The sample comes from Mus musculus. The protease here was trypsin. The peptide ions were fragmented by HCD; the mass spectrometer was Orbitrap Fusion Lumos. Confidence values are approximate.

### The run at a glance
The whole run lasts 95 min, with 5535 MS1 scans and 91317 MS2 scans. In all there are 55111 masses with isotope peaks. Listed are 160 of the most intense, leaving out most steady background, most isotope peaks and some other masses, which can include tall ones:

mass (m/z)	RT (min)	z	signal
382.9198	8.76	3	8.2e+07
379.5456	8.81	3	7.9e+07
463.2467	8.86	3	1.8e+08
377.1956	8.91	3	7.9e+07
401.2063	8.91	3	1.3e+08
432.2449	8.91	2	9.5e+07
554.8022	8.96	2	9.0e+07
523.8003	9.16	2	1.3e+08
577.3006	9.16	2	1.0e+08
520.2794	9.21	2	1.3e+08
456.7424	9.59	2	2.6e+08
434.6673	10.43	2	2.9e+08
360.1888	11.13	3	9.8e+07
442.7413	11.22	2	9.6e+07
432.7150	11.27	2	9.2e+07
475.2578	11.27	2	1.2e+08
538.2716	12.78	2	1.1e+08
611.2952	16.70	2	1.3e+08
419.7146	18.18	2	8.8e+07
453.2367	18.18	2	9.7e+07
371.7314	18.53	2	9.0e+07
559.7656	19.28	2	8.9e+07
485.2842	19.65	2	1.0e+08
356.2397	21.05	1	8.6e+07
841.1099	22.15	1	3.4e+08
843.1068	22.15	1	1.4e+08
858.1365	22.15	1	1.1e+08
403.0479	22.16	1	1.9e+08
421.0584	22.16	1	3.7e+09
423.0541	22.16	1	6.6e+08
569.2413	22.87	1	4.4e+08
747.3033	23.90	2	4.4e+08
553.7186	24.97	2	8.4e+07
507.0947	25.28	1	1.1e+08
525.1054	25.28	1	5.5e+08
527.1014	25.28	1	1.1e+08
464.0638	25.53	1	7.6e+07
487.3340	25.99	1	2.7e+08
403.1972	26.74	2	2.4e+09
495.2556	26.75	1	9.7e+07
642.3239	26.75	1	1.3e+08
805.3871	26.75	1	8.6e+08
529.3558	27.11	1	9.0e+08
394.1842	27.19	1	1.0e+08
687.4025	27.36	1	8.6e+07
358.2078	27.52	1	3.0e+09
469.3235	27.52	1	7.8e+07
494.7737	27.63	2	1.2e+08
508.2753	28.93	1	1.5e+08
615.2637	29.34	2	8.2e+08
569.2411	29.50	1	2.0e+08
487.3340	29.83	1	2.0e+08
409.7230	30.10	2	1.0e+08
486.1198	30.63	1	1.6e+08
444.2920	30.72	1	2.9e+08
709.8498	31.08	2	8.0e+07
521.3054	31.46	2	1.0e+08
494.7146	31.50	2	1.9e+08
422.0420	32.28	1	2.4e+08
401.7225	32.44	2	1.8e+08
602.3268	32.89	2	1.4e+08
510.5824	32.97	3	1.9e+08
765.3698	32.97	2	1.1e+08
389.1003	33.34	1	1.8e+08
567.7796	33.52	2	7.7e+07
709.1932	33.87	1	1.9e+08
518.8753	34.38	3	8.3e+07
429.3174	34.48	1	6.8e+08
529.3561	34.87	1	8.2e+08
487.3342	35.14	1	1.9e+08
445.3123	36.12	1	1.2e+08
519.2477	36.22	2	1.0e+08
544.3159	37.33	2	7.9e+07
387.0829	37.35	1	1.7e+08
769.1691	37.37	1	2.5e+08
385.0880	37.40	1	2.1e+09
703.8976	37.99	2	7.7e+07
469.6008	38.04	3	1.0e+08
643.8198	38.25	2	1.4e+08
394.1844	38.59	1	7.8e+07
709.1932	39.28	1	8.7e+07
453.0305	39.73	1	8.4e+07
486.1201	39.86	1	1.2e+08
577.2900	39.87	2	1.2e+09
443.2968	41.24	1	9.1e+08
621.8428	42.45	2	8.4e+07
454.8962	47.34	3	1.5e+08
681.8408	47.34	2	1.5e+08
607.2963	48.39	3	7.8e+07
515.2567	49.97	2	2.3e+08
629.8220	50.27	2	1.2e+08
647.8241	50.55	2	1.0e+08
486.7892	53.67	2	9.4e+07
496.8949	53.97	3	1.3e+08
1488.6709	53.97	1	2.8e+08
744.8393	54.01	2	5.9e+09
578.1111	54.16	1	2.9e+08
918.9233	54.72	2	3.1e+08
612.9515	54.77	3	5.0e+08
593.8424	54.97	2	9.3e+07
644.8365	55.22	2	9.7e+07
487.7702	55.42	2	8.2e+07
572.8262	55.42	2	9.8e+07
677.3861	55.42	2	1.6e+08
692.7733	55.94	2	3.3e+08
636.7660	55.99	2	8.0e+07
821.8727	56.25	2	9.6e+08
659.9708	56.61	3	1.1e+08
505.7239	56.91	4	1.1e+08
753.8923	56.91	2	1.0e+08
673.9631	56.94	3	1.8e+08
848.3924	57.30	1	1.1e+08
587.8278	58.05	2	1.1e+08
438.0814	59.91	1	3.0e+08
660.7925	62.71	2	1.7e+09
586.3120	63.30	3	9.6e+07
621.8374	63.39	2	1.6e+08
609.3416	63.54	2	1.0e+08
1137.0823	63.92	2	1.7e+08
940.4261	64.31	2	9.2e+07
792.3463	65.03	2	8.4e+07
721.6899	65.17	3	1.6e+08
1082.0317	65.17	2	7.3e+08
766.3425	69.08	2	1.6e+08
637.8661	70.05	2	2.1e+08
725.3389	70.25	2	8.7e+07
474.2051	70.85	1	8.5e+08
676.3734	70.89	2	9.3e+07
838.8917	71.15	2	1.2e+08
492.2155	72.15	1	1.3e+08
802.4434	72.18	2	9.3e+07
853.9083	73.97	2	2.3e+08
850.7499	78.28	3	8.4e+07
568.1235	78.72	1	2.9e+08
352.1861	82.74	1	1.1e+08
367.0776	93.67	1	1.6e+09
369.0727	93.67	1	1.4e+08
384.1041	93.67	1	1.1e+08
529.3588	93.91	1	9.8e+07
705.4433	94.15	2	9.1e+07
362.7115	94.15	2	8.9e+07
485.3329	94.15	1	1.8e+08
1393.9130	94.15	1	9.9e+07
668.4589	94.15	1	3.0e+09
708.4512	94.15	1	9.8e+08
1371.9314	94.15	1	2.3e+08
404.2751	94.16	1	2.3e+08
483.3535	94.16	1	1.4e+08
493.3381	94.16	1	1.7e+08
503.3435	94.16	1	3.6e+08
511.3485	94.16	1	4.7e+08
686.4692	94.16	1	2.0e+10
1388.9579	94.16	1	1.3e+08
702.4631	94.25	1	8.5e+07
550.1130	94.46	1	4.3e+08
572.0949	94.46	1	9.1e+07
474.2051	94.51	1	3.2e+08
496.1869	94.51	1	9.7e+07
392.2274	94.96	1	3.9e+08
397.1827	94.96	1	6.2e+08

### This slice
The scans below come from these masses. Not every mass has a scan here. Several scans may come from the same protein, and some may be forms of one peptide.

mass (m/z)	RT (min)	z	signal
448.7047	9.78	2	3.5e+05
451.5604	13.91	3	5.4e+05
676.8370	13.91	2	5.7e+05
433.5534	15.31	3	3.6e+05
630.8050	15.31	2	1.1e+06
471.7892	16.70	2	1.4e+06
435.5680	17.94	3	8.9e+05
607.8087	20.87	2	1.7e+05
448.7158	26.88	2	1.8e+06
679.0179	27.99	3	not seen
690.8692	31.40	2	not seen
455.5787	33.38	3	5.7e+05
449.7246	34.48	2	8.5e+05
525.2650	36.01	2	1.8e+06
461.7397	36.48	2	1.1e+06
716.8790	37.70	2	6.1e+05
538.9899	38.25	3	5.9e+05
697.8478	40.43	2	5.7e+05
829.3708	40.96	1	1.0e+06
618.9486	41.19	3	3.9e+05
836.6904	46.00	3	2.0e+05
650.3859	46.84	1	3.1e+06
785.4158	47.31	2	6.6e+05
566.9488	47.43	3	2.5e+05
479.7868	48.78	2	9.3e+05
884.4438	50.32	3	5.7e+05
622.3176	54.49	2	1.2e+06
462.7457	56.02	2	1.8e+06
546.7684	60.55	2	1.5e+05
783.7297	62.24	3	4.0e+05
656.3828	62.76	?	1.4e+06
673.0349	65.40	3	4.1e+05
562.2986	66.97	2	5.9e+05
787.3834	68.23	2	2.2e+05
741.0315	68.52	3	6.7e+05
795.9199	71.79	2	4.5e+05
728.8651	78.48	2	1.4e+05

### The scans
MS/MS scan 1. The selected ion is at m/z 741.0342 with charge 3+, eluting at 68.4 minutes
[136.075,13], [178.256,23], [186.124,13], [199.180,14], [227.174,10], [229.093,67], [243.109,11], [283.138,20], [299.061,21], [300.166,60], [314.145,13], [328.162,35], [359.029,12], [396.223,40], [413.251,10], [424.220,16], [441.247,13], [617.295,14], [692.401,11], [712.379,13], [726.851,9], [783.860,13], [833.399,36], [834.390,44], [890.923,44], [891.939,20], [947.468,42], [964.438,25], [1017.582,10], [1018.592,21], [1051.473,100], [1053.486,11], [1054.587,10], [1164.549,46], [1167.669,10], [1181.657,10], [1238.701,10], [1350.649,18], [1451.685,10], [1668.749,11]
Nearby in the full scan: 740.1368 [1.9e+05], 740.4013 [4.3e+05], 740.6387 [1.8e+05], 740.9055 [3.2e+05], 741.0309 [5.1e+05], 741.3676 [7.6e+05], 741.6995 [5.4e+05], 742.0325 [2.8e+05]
Assignments:
y7+	833.399
y8+	964.438
y9+	1051.473
y10+	1164.549
y11+	1350.649
y12+	1451.685
y13++	783.860
y14++	834.390
y15++	890.923
y16++	947.468
b3+	229.093
b4+	328.162
b5+	441.247
b5-NH3+	424.220
a4+	300.166
a5+	413.251
internal LI-CO	199.180
internal LI	227.174
Ranking:
1) GGNVLITDTWISMGQEDEKK (90%)

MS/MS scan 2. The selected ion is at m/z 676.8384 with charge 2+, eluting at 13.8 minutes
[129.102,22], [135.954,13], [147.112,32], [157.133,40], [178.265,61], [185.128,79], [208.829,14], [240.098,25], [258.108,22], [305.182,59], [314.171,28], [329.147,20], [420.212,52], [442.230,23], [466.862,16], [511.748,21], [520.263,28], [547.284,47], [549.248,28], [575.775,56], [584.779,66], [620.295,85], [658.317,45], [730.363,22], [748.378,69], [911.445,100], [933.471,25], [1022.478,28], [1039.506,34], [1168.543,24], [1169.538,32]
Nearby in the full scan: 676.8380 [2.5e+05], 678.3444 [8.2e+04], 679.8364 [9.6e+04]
Assignments:
y1+	147.112
y3+	305.182
y4+	420.212
y5+	549.248
y7+	748.378
y8+	911.445
y9+	1039.506
y9++	520.263
y10+	1168.543
y10++	584.779
y11++	620.295
b2+	185.128
b3+	314.171
b4+	442.230
b8+	933.471
y1-H2O+	129.102
y7-H2O+	730.363
y9-NH3+	1022.478
y9-NH3++	511.748
y10-H2O++	575.775
b6-H2O+	658.317
a2+	157.133
internal EQ-H2O	240.098
internal EQ	258.108
internal AEQ	329.147
y10+ isotope	1169.538
Ranking:
1) LAEQYAKEN(+0.98)GTK (99%)

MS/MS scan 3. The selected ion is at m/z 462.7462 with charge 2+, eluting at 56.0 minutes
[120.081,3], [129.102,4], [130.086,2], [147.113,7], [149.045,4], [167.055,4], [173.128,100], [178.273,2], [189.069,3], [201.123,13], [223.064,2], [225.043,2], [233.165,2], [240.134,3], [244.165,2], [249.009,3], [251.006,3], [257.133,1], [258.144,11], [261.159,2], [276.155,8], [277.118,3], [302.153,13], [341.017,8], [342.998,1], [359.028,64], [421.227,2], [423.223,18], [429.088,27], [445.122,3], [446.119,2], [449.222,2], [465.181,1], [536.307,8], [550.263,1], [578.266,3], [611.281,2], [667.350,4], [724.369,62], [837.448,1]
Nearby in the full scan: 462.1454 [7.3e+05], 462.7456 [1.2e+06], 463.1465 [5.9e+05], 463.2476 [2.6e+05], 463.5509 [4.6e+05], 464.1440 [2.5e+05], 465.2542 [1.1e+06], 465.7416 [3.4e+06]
Assignments:
y1+	147.113
y2+	276.155
y3+	423.223
y4+	536.307
y5+	667.350
y6+	724.369
y7+	837.448
b2+	201.123
b3+	258.144
y1-H2O+	129.102
y1-NH3+	130.086
b3-H2O+	240.134
a2+	173.128
internal GM	189.069
internal IF-CO	233.165
internal IF	261.159
internal FE	277.118
internal LGM	302.153
internal GMIF	449.222
imm(F)	120.081
Ranking:
1) SLGMIFEK (99%)

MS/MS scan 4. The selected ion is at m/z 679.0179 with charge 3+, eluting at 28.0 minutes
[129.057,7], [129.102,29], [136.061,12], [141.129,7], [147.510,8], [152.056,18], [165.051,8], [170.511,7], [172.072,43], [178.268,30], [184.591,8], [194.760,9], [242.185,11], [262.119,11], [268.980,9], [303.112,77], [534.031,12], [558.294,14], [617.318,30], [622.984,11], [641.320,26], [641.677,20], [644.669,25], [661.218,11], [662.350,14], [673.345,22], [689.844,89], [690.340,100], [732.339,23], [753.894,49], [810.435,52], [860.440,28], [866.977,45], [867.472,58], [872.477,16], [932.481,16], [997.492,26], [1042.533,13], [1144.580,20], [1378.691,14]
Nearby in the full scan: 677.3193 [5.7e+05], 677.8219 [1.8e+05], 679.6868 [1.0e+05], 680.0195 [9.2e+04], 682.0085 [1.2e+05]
Assignments:
y4+	617.318
y5+	732.339
y6+	860.440
y7+	997.492
y8+	1144.580
y9++	641.320
y10+	1378.691
y10++	689.844
y11++	753.894
y12++	810.435
y13++	866.977
y14++	932.481
b2+	172.072
b3+	303.112
prec-NH3+++	673.345
internal LK	242.185
y10++ isotope	690.340
y13++ isotope	867.472
Ranking:
1) NGMILKPHFHKDWQQR (99%)

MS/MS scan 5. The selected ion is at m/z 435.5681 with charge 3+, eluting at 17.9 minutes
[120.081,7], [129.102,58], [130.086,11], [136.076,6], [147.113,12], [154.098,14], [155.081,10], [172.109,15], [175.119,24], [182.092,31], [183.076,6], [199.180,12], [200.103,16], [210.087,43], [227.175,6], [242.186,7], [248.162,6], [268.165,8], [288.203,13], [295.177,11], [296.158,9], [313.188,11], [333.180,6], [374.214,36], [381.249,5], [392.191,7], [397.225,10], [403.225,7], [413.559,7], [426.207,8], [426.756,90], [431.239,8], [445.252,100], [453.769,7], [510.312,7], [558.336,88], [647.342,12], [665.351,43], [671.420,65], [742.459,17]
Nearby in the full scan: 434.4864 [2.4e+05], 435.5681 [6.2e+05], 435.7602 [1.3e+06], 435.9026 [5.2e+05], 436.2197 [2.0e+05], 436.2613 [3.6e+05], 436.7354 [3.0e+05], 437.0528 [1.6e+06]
Assignments:
y1+	147.113
y3+	431.239
y5+	665.351
y5++	333.180
y6++	397.225
y7++	453.769
y8++	510.312
y1-H2O+	129.102
y1-NH3+	130.086
y7-NH3++	445.252
imm(F)	120.081
Ranking:
1) N(-17.03)GMILKPHFHK (70%)

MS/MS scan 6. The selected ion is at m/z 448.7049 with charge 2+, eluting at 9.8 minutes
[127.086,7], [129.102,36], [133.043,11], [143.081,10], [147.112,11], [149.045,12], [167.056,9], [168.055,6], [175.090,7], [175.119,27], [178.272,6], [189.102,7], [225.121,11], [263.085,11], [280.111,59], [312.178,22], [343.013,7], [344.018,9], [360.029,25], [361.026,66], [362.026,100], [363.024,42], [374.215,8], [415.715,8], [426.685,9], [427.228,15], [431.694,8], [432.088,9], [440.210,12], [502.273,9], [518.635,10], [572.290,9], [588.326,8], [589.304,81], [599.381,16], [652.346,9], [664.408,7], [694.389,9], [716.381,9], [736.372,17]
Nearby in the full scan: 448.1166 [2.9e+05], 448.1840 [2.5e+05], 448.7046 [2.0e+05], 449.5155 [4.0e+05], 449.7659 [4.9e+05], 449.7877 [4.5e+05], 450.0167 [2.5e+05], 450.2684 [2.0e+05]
Assignments:
y1+	175.119
y3+	374.215
y4+	502.273
y5+	589.304
y6+	736.372
a1+	133.043
a2+	280.111
Ranking:
1) C(+57.02)FSQQAR (99%)

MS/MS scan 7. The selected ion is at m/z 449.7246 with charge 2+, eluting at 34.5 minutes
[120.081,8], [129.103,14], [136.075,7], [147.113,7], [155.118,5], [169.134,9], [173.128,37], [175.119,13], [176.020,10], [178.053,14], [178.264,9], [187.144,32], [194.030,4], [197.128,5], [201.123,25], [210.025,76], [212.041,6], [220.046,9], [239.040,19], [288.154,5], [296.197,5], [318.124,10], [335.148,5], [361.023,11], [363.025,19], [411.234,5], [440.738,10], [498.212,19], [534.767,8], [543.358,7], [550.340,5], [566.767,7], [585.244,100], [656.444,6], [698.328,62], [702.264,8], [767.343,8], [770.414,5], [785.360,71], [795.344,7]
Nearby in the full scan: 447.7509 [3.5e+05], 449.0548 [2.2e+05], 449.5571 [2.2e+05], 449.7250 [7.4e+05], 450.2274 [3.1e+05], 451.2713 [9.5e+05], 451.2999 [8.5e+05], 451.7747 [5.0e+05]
Assignments:
y1+	175.119
y2+	335.148
y3+	498.212
y4+	585.244
y5+	698.328
y6+	785.360
b2+	201.123
y2-NH3+	318.124
y6-H2O+	767.343
b3-H2O+	296.197
a2+	173.128
internal SIS	288.154
imm(Y)	136.075
Ranking:
1) LSISYC(+57.02)R (99%)

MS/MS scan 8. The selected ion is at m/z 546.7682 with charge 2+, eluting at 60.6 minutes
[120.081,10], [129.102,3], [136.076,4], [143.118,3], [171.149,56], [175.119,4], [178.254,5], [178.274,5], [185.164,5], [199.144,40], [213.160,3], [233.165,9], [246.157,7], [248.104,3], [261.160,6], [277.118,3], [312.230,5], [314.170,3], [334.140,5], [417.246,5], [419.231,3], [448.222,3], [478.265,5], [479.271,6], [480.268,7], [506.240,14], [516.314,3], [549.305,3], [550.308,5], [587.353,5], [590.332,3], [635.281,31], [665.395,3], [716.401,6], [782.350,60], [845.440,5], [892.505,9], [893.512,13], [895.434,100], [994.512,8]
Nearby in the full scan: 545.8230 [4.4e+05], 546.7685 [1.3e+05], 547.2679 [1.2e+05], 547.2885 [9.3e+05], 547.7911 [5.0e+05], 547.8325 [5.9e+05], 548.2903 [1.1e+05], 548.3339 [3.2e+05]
Assignments:
y5+	417.246
y6+	516.314
y7+	587.353
y8+	716.401
y9+	845.440
b2+	248.104
y1-H2O+	129.102
imm(F)	120.081
Ranking:
1) (+43.01)-GFEEAVAAGAK (40%)

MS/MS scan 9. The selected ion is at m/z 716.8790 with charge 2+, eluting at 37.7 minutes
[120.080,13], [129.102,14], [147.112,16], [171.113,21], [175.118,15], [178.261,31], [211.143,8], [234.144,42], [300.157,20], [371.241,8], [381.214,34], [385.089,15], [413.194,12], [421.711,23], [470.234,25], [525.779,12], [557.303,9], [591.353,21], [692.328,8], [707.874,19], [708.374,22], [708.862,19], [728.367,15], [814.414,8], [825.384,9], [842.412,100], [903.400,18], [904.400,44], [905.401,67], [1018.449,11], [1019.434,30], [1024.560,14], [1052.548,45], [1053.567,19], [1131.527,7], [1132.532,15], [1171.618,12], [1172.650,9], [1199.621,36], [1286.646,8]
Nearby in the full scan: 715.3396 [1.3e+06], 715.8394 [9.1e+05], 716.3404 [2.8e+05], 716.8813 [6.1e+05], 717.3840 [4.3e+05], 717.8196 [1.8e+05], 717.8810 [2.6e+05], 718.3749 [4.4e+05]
Assignments:
y1+	147.112
y2+	234.144
y3+	381.214
y5+	591.353
b5+	557.303
b7+	728.367
b8+	842.412
b8++	421.711
b9++	470.234
b10+	1052.548
b11+	1199.621
b12+	1286.646
y1-H2O+	129.102
b8-NH3+	825.384
b8-NH3++	413.194
a8+	814.414
a11+	1171.618
prec-H2O++	707.874
prec-NH3++	708.374
internal PL	211.143
imm(F)	120.080
Ranking:
1) RAESLNGNPLFSK (99%)

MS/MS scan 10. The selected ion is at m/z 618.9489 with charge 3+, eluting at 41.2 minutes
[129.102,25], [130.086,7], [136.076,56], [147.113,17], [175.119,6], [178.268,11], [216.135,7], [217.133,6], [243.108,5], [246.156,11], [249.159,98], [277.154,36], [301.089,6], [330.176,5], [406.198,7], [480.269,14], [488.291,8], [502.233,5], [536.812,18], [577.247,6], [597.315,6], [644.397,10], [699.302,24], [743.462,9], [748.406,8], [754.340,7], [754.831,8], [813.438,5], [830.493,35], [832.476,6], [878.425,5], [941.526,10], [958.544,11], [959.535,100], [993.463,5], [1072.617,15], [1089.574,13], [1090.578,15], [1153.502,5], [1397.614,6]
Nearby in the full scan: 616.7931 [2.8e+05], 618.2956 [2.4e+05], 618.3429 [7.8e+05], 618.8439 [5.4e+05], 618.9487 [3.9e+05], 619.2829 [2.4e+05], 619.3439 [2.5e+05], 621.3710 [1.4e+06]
Assignments:
y1+	175.119
y4+	597.315
y7+	878.425
y8+	993.463
y9+	1153.502
y9++	577.247
y11+	1397.614
y11++	699.302
b2+	216.135
b3+	330.176
y12-H2O++	754.340
y12-NH3++	754.831
Ranking:
1) SKNQPFC(+57.02)DGSHFFQR (90%)
Apparently also in the isolation window: YLESVRPLMK (2+), giving y1+ 147.113, b2+ 277.154, b3+ 406.198, y4+ 488.291, y5+ 644.397, y6+ 743.462, y7+ 830.493, y8+ 959.535, y9+ 1072.617, b9+ 1089.574

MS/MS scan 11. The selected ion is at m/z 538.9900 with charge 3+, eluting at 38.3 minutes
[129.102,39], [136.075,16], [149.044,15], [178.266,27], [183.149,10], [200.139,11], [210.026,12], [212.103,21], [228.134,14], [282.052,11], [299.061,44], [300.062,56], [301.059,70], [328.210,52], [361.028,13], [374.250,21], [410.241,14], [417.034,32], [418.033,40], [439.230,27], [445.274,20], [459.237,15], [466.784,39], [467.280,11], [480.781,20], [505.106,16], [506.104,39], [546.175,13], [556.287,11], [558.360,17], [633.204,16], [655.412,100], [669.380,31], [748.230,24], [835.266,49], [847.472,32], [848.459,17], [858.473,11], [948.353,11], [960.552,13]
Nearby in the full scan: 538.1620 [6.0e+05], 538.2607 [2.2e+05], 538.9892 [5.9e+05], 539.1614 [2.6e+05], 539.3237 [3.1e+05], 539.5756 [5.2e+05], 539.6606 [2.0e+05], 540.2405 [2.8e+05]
Assignments:
y4+	445.274
y5+	558.360
y6+	655.412
y6++	328.210
b7+	847.472
b8+	960.552
b8++	480.781
y1-H2O+	129.102
imm(Y)	136.075
Ranking:
1) IKQKGEYLPLLQGK (90%)

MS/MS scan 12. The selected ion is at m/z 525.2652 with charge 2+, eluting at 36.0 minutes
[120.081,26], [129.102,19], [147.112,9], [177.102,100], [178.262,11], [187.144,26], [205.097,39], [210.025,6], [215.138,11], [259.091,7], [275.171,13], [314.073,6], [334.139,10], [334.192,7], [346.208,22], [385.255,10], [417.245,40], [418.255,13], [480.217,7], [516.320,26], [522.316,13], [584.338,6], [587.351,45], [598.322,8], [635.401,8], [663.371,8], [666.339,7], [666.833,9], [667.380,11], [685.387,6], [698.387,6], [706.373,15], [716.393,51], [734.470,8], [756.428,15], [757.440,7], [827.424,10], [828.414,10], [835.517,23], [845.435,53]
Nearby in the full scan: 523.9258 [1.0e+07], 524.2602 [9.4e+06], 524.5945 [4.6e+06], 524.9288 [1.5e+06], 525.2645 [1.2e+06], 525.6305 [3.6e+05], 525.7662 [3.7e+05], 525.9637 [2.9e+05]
Assignments:
y1+	147.112
y3+	275.171
y4+	346.208
y5+	417.245
y7+	587.351
y8+	716.393
y9+	845.435
b2+	205.097
b3+	334.139
y1-H2O+	129.102
y8-H2O+	698.387
y9-H2O+	827.424
y9-NH3+	828.414
a2+	177.102
internal EE	259.091
imm(F)	120.081
Ranking:
1) GFEEAVAAGAK (99%)
Apparently also in the isolation window: TLTVLHPLR (2+), giving b2+ 215.138, y3+ 385.255, y4+ 522.316, y5+ 635.401, y6+ 734.470, y7+ 835.517

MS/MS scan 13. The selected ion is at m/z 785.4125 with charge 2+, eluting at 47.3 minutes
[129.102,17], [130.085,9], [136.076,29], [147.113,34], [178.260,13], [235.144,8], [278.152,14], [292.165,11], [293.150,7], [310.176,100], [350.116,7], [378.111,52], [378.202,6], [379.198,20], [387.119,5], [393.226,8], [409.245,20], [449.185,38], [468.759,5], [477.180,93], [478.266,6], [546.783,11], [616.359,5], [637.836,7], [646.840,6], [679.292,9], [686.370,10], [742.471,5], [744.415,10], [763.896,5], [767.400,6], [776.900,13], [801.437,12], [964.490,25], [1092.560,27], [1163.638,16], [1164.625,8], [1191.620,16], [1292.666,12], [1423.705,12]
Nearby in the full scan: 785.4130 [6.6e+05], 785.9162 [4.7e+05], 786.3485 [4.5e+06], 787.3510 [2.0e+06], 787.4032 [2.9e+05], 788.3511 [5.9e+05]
Assignments:
y1+	147.113
y2+	278.152
y3+	379.198
y4+	478.266
b5+	616.359
b6+	744.415
b7+	801.437
b8+	964.490
b9+	1092.560
b9++	546.783
b10+	1191.620
b11+	1292.666
b11++	646.840
b12+	1423.705
y1-H2O+	129.102
y1-NH3+	130.085
b11-H2O++	637.836
prec-NH3++	776.900
imm(Y)	136.076
Ranking:
1) RLQAFQGYQVTMK (99%)

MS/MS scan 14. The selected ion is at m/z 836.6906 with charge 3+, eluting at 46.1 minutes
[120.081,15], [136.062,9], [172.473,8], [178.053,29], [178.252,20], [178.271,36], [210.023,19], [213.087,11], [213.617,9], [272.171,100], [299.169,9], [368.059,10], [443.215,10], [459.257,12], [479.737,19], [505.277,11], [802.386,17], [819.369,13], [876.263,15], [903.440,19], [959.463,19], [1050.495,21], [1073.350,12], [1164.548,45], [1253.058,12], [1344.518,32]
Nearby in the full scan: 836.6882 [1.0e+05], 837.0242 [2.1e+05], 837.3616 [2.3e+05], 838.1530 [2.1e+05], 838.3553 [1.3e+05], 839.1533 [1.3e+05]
Assignments:
y2+	272.171
y11+	1344.518
b7+	802.386
b8+	903.440
b9+	1050.495
b10+	1164.548
b2-NH3++	120.081
b8-H2O++	443.215
internal PD	213.087
Ranking:
1) RVSVC(+57.02)AETFNPDEEEEDNDPR (90%)

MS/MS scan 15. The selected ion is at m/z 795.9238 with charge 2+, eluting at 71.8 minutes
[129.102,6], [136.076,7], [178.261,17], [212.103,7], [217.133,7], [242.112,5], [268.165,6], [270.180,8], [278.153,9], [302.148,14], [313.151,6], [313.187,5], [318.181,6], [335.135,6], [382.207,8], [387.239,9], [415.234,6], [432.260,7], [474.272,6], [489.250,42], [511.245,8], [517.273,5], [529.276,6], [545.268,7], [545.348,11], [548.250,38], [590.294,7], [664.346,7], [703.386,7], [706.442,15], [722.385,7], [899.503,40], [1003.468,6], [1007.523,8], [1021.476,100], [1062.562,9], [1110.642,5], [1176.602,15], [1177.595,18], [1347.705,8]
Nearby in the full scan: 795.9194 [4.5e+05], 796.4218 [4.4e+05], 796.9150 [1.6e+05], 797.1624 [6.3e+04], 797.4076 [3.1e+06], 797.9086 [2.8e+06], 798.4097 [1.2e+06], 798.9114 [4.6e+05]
Assignments:
y2+	278.153
y4+	489.250
y5+	590.294
y6+	703.386
y8+	899.503
y9+	1062.562
y10+	1176.602
y13++	722.385
b3+	302.148
b4+	415.234
b5+	529.276
y1-H2O+	129.102
a2+	217.133
a4+	387.239
internal PGI	268.165
internal TPN	313.151
internal PGIN	382.207
internal PGINY	545.268
imm(Y)	136.076
y10+ isotope	1177.595
Ranking:
1) FPGINYPVLTPNMK (90%)

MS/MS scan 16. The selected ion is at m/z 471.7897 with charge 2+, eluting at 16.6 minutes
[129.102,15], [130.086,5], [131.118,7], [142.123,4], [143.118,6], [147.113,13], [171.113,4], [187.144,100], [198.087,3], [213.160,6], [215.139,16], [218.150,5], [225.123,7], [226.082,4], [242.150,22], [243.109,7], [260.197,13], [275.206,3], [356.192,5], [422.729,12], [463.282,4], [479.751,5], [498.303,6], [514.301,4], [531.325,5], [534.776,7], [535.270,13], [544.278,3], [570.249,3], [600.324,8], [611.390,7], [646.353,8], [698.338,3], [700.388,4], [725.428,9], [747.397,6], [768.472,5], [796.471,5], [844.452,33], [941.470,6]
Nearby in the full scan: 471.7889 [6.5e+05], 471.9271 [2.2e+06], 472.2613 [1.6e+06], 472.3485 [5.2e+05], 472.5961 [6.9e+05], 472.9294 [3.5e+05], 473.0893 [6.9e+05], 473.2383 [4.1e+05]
Assignments:
y1+	147.113
y2+	218.150
b4+	498.303
b5+	611.390
b6+	725.428
b7+	796.471
y1-H2O+	129.102
y1-NH3+	130.086
a7+	768.472
prec-NH3++	463.282
Ranking:
1) RVELLNAK (35%)
2) (+43.01)-IIVKNNAK (30%)

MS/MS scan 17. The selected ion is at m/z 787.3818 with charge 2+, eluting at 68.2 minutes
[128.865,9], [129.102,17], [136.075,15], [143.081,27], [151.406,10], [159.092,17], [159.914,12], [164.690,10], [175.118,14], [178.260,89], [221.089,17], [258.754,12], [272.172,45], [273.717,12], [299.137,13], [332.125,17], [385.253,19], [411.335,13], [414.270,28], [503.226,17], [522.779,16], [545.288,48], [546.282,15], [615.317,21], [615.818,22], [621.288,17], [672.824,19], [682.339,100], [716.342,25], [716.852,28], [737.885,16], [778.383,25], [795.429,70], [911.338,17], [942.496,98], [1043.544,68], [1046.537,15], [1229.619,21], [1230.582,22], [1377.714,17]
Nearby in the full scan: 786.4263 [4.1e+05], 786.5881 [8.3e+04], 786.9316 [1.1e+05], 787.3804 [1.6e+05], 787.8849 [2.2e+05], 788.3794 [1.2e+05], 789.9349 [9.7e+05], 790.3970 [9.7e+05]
Assignments:
y1+	175.118
y2+	272.172
y3+	385.253
y4+	545.288
y5+	682.339
y6+	795.429
y7+	942.496
y8+	1043.544
y9+	1229.619
y9++	615.317
y10++	672.824
y11++	716.342
b2+	143.081
prec-H2O++	778.383
imm(W)	159.092
y9++ isotope	615.818
Ranking:
1) AASDWTFLHC(+57.02)LPR (99%)

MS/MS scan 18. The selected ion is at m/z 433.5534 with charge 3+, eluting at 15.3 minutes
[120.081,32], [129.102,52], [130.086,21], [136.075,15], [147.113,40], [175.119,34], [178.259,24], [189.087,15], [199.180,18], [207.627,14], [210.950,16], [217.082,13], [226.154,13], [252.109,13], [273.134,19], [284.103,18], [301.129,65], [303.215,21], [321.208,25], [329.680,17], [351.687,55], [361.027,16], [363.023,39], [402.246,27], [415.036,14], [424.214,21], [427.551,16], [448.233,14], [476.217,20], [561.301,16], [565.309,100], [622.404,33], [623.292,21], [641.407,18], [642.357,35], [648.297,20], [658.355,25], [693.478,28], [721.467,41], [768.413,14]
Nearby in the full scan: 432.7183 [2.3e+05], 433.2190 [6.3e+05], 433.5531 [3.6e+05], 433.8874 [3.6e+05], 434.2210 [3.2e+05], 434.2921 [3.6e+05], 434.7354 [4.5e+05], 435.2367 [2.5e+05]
Assignments:
y1+	175.119
y2+	303.215
y4+	561.301
y5+	658.355
y5++	329.680
y3-H2O++	207.627
b5-H2O+	623.292
prec-H2O+++	427.551
imm(F)	120.081
Ranking:
1) ELNHFPEEKR (90%)

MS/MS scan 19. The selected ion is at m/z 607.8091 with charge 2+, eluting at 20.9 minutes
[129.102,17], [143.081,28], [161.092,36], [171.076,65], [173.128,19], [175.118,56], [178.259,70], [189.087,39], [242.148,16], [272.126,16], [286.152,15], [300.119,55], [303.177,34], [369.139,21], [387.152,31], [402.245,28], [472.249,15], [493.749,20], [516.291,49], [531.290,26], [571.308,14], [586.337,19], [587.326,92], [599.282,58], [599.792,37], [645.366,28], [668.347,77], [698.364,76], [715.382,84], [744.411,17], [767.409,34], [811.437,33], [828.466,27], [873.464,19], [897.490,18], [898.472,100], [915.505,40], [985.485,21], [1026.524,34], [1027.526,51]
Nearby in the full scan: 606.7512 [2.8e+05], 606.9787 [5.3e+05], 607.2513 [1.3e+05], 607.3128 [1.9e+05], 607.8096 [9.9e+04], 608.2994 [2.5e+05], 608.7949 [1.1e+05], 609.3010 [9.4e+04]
Assignments:
y1+	175.118
y2+	303.177
y3+	402.245
y4+	516.291
y5+	587.326
y6+	715.382
y7+	828.466
y8+	915.505
y9+	1026.524
b2+	189.087
b3+	300.119
b4+	387.152
y2-NH3+	286.152
y6-NH3+	698.364
y7-NH3+	811.437
y8-H2O+	897.490
y8-NH3+	898.472
b2-H2O+	171.076
b4-H2O+	369.139
a2+	161.092
a3+	272.126
internal LQ	242.148
Ranking:
1) STE(-18.01)SLQANVQR (60%)
2) STES(-18.01)LQANVQR (25%)

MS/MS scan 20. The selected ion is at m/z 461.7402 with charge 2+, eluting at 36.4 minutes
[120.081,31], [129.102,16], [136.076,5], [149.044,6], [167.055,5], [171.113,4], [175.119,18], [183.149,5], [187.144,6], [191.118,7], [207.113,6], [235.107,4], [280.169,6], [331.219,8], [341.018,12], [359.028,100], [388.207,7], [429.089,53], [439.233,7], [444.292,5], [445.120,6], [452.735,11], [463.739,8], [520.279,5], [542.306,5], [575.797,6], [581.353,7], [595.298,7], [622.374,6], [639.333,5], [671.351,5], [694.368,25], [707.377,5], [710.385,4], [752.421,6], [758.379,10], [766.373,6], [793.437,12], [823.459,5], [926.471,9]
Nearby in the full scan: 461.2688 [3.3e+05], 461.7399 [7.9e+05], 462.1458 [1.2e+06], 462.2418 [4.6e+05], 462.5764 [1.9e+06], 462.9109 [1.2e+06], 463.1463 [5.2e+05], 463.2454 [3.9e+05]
Assignments:
y1+	175.119
y2+	331.219
y4++	280.169
b2+	235.107
y4-NH3+	542.306
y5-NH3+	671.351
a2+	207.113
prec-H2O++	452.735
imm(Y)	136.076
Ranking:
1) AYEVERR (90%)

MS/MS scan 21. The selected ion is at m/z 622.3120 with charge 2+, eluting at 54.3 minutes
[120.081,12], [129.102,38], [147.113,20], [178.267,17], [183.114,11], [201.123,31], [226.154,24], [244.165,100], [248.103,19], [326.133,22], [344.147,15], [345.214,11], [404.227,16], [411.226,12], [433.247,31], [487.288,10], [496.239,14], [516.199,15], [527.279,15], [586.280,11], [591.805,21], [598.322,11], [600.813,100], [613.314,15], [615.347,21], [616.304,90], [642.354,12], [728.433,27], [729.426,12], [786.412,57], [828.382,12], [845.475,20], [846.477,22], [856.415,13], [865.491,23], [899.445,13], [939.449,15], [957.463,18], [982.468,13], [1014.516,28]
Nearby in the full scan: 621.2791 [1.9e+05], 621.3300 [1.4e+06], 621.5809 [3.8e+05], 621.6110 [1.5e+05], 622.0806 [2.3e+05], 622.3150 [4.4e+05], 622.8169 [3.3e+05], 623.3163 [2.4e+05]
Assignments:
y1+	147.113
y2+	244.165
y3+	345.214
y5+	487.288
y6+	615.347
y7+	728.433
y8+	865.491
y8++	433.247
y10++	527.279
b2+	248.103
b4+	516.199
b7+	828.382
y1-H2O+	129.102
y2-H2O+	226.154
y6-NH3+	598.322
b9-H2O+	982.468
prec-H2O++	613.314
imm(F)	120.081
Ranking:
1) (+43.01)-FGMHLQAATPK (90%)

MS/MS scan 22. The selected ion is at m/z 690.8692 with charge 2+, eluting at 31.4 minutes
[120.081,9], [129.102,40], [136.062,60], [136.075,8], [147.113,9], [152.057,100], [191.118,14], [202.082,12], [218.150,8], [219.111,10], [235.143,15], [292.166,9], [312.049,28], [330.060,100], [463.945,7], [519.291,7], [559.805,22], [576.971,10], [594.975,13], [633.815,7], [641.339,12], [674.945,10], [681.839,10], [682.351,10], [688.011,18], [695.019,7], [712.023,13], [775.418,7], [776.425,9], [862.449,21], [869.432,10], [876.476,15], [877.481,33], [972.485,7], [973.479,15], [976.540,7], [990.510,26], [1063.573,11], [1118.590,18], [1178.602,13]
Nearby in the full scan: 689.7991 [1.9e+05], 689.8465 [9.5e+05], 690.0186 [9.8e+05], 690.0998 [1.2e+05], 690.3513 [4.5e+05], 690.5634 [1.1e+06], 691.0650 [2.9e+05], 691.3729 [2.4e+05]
Assignments:
y1+	147.113
y2+	218.150
y7+	775.418
y8+	862.449
y9+	990.510
y10++	559.805
y11++	641.339
b4+	519.291
y1-H2O+	129.102
y9-NH3+	973.479
a2+	235.143
prec-NH3++	682.351
imm(Y)	136.075
Ranking:
1) VYKQSDLDTLAK (99%)

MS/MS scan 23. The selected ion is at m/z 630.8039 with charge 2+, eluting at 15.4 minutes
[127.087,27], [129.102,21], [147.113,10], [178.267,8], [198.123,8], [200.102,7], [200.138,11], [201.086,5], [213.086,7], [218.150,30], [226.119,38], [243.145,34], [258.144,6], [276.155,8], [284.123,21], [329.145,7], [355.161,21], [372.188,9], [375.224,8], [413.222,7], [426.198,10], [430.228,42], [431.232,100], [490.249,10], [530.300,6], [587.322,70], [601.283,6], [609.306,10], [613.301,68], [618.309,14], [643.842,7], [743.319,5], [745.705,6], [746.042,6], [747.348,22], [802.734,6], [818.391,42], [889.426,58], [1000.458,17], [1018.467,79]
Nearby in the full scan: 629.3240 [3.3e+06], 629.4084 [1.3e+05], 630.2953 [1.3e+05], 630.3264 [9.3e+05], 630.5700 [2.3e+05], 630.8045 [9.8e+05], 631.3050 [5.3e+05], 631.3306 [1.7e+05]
Assignments:
y1+	147.113
y2+	276.155
y3+	375.224
y4+	490.249
y5+	618.309
y6+	747.348
y7+	818.391
y8+	889.426
y9+	1018.467
b2+	243.145
b3+	372.188
y1-H2O+	129.102
y2-H2O+	258.144
y5-NH3+	601.283
y9-H2O+	1000.458
b2-NH3+	226.119
b3-NH3+	355.161
b4-NH3+	426.198
internal EA	201.086
internal AEQ	329.145
Ranking:
1) AK(+43.01)EAAEQDVEK (85%)

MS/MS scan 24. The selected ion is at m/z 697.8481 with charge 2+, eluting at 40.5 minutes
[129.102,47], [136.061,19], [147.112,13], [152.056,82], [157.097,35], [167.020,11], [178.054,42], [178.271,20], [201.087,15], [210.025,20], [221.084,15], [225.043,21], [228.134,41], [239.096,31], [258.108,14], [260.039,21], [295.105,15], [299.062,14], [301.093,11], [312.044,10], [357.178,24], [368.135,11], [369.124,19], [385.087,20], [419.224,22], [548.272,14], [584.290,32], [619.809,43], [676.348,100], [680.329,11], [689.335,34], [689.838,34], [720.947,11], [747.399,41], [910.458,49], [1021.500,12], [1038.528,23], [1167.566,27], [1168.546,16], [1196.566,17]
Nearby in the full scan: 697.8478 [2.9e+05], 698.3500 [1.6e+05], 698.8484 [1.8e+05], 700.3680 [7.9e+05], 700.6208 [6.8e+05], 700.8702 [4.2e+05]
Assignments:
y1+	147.112
y4+	419.224
y5+	548.272
y7+	747.399
y8+	910.458
y9+	1038.528
y10+	1167.566
y10++	584.290
y11++	619.809
b1+	157.097
b2+	228.134
b3+	357.178
y9-NH3+	1021.500
a1+	129.102
prec-NH3++	689.335
internal AE	201.087
internal EQ	258.108
prec-NH3++ isotope	689.838
Ranking:
1) (+43.01)-LAEQYAKENGTK (80%)

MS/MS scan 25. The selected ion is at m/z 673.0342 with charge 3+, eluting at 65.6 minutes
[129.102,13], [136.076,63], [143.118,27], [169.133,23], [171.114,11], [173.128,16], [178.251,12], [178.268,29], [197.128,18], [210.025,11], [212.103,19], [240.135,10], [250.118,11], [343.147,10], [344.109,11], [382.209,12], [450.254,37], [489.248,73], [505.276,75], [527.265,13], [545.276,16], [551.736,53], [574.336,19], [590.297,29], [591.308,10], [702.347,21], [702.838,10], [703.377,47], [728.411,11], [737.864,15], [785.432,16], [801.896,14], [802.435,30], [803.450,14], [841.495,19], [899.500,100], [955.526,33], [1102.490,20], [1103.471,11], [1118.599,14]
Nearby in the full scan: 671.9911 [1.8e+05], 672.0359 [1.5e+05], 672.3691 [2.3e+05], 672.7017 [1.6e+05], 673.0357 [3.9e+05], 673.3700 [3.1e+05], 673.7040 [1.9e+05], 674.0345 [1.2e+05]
Relative to scan 15, the neutral mass is about 426.25 Da heavier. Shared peaks include that scan's y4+, y5+, y6+ and y8+. Moved by the same mass: that scan's b3+ to 728.411 (b7+ here), b4+ to 841.495 (b8+ here), b5+ to 955.526 (b9+ here).
Assignments:
y4+	489.248
y5+	590.297
y6+	703.377
y7+	802.435
y8+	899.500
y8++	450.254
b2+	171.114
b5+	574.336
b7+	728.411
b8+	841.495
b9+	955.526
b10+	1118.599
y1-H2O+	129.102
y7-NH3+	785.432
a2+	143.118
internal PV-CO	169.133
internal PV	197.128
internal PN	212.103
internal PGIN	382.209
imm(Y)	136.076
Ranking:
1) GIQKFPGINYPVLTPNMK (99%)

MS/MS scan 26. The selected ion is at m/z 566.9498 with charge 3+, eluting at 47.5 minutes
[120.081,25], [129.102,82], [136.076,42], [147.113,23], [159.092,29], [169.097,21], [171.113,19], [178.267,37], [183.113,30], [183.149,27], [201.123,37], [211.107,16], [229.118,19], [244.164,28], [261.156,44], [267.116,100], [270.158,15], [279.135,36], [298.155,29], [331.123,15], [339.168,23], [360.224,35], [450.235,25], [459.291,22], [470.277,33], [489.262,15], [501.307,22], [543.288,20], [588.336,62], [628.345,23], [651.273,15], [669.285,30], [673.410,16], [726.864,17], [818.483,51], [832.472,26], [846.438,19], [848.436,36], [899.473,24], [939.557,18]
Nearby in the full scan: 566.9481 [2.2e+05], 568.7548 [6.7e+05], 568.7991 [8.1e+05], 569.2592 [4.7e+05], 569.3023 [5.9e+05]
Assignments: no ion series assigned
Ranking: unidentified

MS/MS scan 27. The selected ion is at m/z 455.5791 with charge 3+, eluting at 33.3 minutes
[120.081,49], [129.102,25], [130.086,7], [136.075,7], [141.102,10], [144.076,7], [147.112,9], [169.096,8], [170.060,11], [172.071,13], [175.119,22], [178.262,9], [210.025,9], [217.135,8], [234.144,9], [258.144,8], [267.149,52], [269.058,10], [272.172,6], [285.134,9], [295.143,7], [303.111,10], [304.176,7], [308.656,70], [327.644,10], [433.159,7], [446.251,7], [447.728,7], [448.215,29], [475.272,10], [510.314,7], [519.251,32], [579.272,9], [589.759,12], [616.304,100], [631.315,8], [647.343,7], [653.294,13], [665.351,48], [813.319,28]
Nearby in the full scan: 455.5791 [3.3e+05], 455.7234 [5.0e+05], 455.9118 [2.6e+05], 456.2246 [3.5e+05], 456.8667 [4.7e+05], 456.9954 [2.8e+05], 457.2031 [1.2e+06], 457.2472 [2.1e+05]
Against scan 4, the neutral mass is about 670.32 Da lighter. Shared peaks include that scan's b2+ and b3+. Moved by the same mass, divided by the ion's charge: that scan's y12++ to 475.272 (y7++ here).
Assignments:
y1+	147.112
y5+	665.351
y7++	475.272
b2+	172.071
b3+	303.111
y1-H2O+	129.102
y1-NH3+	130.086
a2+	144.076
imm(F)	120.081
Ranking:
1) NGMILK(+43.01)PHFHK (80%)

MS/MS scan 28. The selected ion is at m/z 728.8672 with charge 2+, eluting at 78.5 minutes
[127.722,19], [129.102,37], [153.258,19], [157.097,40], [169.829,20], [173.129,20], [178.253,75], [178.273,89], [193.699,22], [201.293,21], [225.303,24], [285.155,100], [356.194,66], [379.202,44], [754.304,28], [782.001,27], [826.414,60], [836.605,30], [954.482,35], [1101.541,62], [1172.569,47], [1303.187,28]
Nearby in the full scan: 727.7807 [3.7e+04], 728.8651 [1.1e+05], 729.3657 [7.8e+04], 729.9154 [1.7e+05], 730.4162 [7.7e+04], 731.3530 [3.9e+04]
Assignments:
y3+	379.202
y7+	826.414
y9+	1101.541
y10+	1172.569
b1+	157.097
b2+	285.155
b3+	356.194
a1+	129.102
Ranking:
1) (+43.01)-LQAFQGYQVTMK (90%)

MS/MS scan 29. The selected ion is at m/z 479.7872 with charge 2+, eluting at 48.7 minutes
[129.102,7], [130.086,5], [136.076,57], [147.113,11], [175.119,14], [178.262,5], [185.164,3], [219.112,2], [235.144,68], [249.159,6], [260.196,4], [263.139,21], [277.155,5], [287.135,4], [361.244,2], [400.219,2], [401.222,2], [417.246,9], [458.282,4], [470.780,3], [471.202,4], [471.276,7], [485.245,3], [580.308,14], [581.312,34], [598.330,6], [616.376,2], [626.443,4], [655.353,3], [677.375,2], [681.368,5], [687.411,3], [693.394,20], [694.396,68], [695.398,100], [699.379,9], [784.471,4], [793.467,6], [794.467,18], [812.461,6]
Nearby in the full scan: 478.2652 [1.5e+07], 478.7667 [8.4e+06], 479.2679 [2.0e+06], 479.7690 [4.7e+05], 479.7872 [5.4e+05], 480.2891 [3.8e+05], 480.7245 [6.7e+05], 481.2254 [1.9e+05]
Assignments:
y1+	147.113
y2+	260.196
y3+	361.244
b5+	485.245
b6+	598.330
b7+	699.379
b8+	812.461
y1-H2O+	129.102
y1-NH3+	130.086
b7-H2O+	681.368
a8+	784.471
prec-H2O++	470.780
prec-NH3++	471.276
Ranking:
1) GAERAITLK (50%)
2) (+43.01)-GRDLLTLK (10%)

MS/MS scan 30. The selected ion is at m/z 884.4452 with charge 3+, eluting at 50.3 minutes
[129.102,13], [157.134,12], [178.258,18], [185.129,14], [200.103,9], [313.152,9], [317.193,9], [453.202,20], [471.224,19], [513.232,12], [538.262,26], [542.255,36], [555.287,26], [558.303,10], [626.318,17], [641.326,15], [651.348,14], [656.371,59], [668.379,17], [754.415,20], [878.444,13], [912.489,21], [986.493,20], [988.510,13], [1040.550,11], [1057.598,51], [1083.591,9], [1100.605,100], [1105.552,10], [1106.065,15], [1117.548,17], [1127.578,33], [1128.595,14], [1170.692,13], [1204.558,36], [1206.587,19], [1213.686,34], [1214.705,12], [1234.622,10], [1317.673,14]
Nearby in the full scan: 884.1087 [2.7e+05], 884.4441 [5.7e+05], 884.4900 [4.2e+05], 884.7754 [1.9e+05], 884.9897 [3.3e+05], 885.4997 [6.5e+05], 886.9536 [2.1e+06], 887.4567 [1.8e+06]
Assignments:
y3+	317.193
y6+	656.371
y9+	986.493
y10+	1117.548
y11+	1204.558
y12+	1317.673
y18++	988.510
y20++	1105.552
b2+	185.129
b11+	1206.587
a2+	157.134
prec-H2O+++	878.444
Ranking:
1) LAEQYAKEN(+0.98)GTKLSMTNDPLEAAR (60%)
2) LAEQYAKENGTKLSMTNDPLEAAR as its M+1 isotope (25%)

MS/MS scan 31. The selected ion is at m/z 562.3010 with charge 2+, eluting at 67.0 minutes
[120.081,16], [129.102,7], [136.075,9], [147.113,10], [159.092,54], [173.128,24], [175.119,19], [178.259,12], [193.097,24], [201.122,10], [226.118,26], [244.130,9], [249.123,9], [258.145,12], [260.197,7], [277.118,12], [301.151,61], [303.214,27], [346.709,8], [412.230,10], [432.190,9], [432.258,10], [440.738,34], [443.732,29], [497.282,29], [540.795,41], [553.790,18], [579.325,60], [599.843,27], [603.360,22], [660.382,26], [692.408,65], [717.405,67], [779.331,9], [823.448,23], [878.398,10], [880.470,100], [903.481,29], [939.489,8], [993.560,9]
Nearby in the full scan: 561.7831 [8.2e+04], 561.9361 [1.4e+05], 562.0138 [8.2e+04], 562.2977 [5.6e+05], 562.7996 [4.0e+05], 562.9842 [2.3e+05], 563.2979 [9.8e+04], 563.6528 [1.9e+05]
Assignments:
y1+	175.119
y2+	303.214
y3+	432.258
y4+	579.325
y5+	692.408
y5++	346.709
y6+	823.448
y6++	412.230
y7+	880.470
y7++	440.738
y8+	993.560
y8++	497.282
b2+	244.130
b3+	301.151
b4+	432.190
b2-H2O+	226.118
prec-NH3++	553.790
internal FE-CO	249.123
internal EK	258.145
internal FE	277.118
imm(F)	120.081
Ranking:
1) (+43.01)-SLGMIFEKR (90%)

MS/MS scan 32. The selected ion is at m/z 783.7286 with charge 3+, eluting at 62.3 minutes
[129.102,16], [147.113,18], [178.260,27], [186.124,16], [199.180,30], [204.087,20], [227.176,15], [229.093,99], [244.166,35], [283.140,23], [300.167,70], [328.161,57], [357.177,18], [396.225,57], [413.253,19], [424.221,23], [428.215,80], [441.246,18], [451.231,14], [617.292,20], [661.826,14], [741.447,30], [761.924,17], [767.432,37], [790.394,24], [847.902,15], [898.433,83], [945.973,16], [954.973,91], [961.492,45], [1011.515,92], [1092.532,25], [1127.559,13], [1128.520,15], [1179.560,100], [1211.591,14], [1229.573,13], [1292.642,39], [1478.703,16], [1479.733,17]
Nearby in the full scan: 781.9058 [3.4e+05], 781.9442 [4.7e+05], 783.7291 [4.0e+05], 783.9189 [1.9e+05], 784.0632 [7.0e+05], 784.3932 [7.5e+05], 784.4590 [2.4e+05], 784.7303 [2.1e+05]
Compared with scan 1, the neutral mass is about 128.08 Da heavier. Recurring here: scan 1's b3+, b4+ and b5+. Moved by the same mass, divided by the ion's charge: scan 1's y7+ to 961.492 (y8+ here), y8+ to 1092.532 (y9+ here), y9+ to 1179.560 (y10+ here), y10+ to 1292.642 (y11+ here), y13++ to 847.902 (y14++ here).
Assignments:
y1+	147.113
y8+	961.492
y9+	1092.532
y10+	1179.560
y11+	1292.642
y13++	790.394
y14++	847.902
y15++	898.433
y16++	954.973
y17++	1011.515
b3+	229.093
b4+	328.161
b5+	441.246
y1-H2O+	129.102
y16-H2O++	945.973
b5-NH3+	424.221
a4+	300.167
a5+	413.253
internal LI-CO	199.180
internal LI	227.176
Ranking:
1) GGNVLITDTWISMGQEDEKKK (99%)

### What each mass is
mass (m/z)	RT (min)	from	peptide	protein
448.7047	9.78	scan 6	C(+57.02)FSQQAR	Bbox1
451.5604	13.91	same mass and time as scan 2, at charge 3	LAEQYAKEN(+0.98)GTK	Otc
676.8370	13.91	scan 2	LAEQYAKEN(+0.98)GTK	Otc
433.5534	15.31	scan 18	ELNHFPEEKR	Fech
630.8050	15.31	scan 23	AK(+43.01)EAAEQDVEK	Rpl13
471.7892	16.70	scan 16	RVELLNAK (only a guess)	-
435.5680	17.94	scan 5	N(-17.03)GMILKPHFHK (uncertain)	Rpl13, if the peptide is right
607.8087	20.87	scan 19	STE(-18.01)SLQANVQR (site uncertain)	Rpl13
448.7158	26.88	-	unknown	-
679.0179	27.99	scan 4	NGMILKPHFHKDWQQR	Rpl13
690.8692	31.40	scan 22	VYKQSDLDTLAK	Otc
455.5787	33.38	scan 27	NGMILK(+43.01)PHFHK (uncertain)	Rpl13, if the peptide is right
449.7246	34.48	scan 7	LSISYC(+57.02)R	Mrpl58
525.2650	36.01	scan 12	GFEEAVAAGAK	Hmgcl
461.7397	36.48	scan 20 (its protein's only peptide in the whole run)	AYEVERR	Phf2 (rests on one peptide)
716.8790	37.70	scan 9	RAESLNGNPLFSK	Fech
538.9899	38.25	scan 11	IKQKGEYLPLLQGK	Otc
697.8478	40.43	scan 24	(+43.01)-LAEQYAKENGTK (uncertain)	Otc, if the peptide is right
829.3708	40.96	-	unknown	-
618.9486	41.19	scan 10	SKNQPFC(+57.02)DGSHFFQR	Cisd3
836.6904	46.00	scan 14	RVSVC(+57.02)AETFNPDEEEEDNDPR	Prkar2a
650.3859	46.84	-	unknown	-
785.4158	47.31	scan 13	RLQAFQGYQVTMK	Otc
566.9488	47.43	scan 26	unknown	-
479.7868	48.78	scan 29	GAERAITLK (uncertain)	-
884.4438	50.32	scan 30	LAEQYAKEN(+0.98)GTKLSMTNDPLEAAR (uncertain)	Otc
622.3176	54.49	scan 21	(+43.01)-FGMHLQAATPK	Otc
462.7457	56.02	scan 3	SLGMIFEK	Otc
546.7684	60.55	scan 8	(+43.01)-GFEEAVAAGAK (only a guess)	Hmgcl, if the peptide is right
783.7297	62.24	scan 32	GGNVLITDTWISMGQEDEKKK	Otc
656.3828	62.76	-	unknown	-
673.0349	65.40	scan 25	GIQKFPGINYPVLTPNMK	Hmgcl
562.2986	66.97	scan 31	(+43.01)-SLGMIFEKR	Otc
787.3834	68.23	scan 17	AASDWTFLHC(+57.02)LPR	Otc
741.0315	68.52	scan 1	GGNVLITDTWISMGQEDEKK	Otc
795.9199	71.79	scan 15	FPGINYPVLTPNMK	Hmgcl
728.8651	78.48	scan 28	(+43.01)-LQAFQGYQVTMK	Otc

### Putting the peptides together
- Scans 1, 2, 3, 11, 13, 17, 21, 22, 28, 30, 31 and 32: 12 peptides of Ornithine transcarbamylase, mitochondrial (Otc, P11725). These scans cover residues 67-89, 142-153, 211-221, 232-289 and 294-306 of its 354 residues. Scan 24 may belong here too.
- Scans 4, 19 and 23: 3 peptides of Large ribosomal subunit protein eL13 (Rpl13, P47963). These scans cover residues 6-21, 106-116 and 199-209 of its 211 residues. Scans 5 and 27 may belong here too.
- Scans 9 and 18: 2 peptides of Ferrochelatase, mitochondrial (Fech, P22315). These scans cover residues 243-252 and 366-378 of its 422 residues.
- Scans 12, 15 and 25: 3 peptides of Hydroxymethylglutaryl-CoA lyase, mitochondrial (Hmgcl, P38060). These scans cover residues 94-122 of its 325 residues. Scan 8 may belong here too.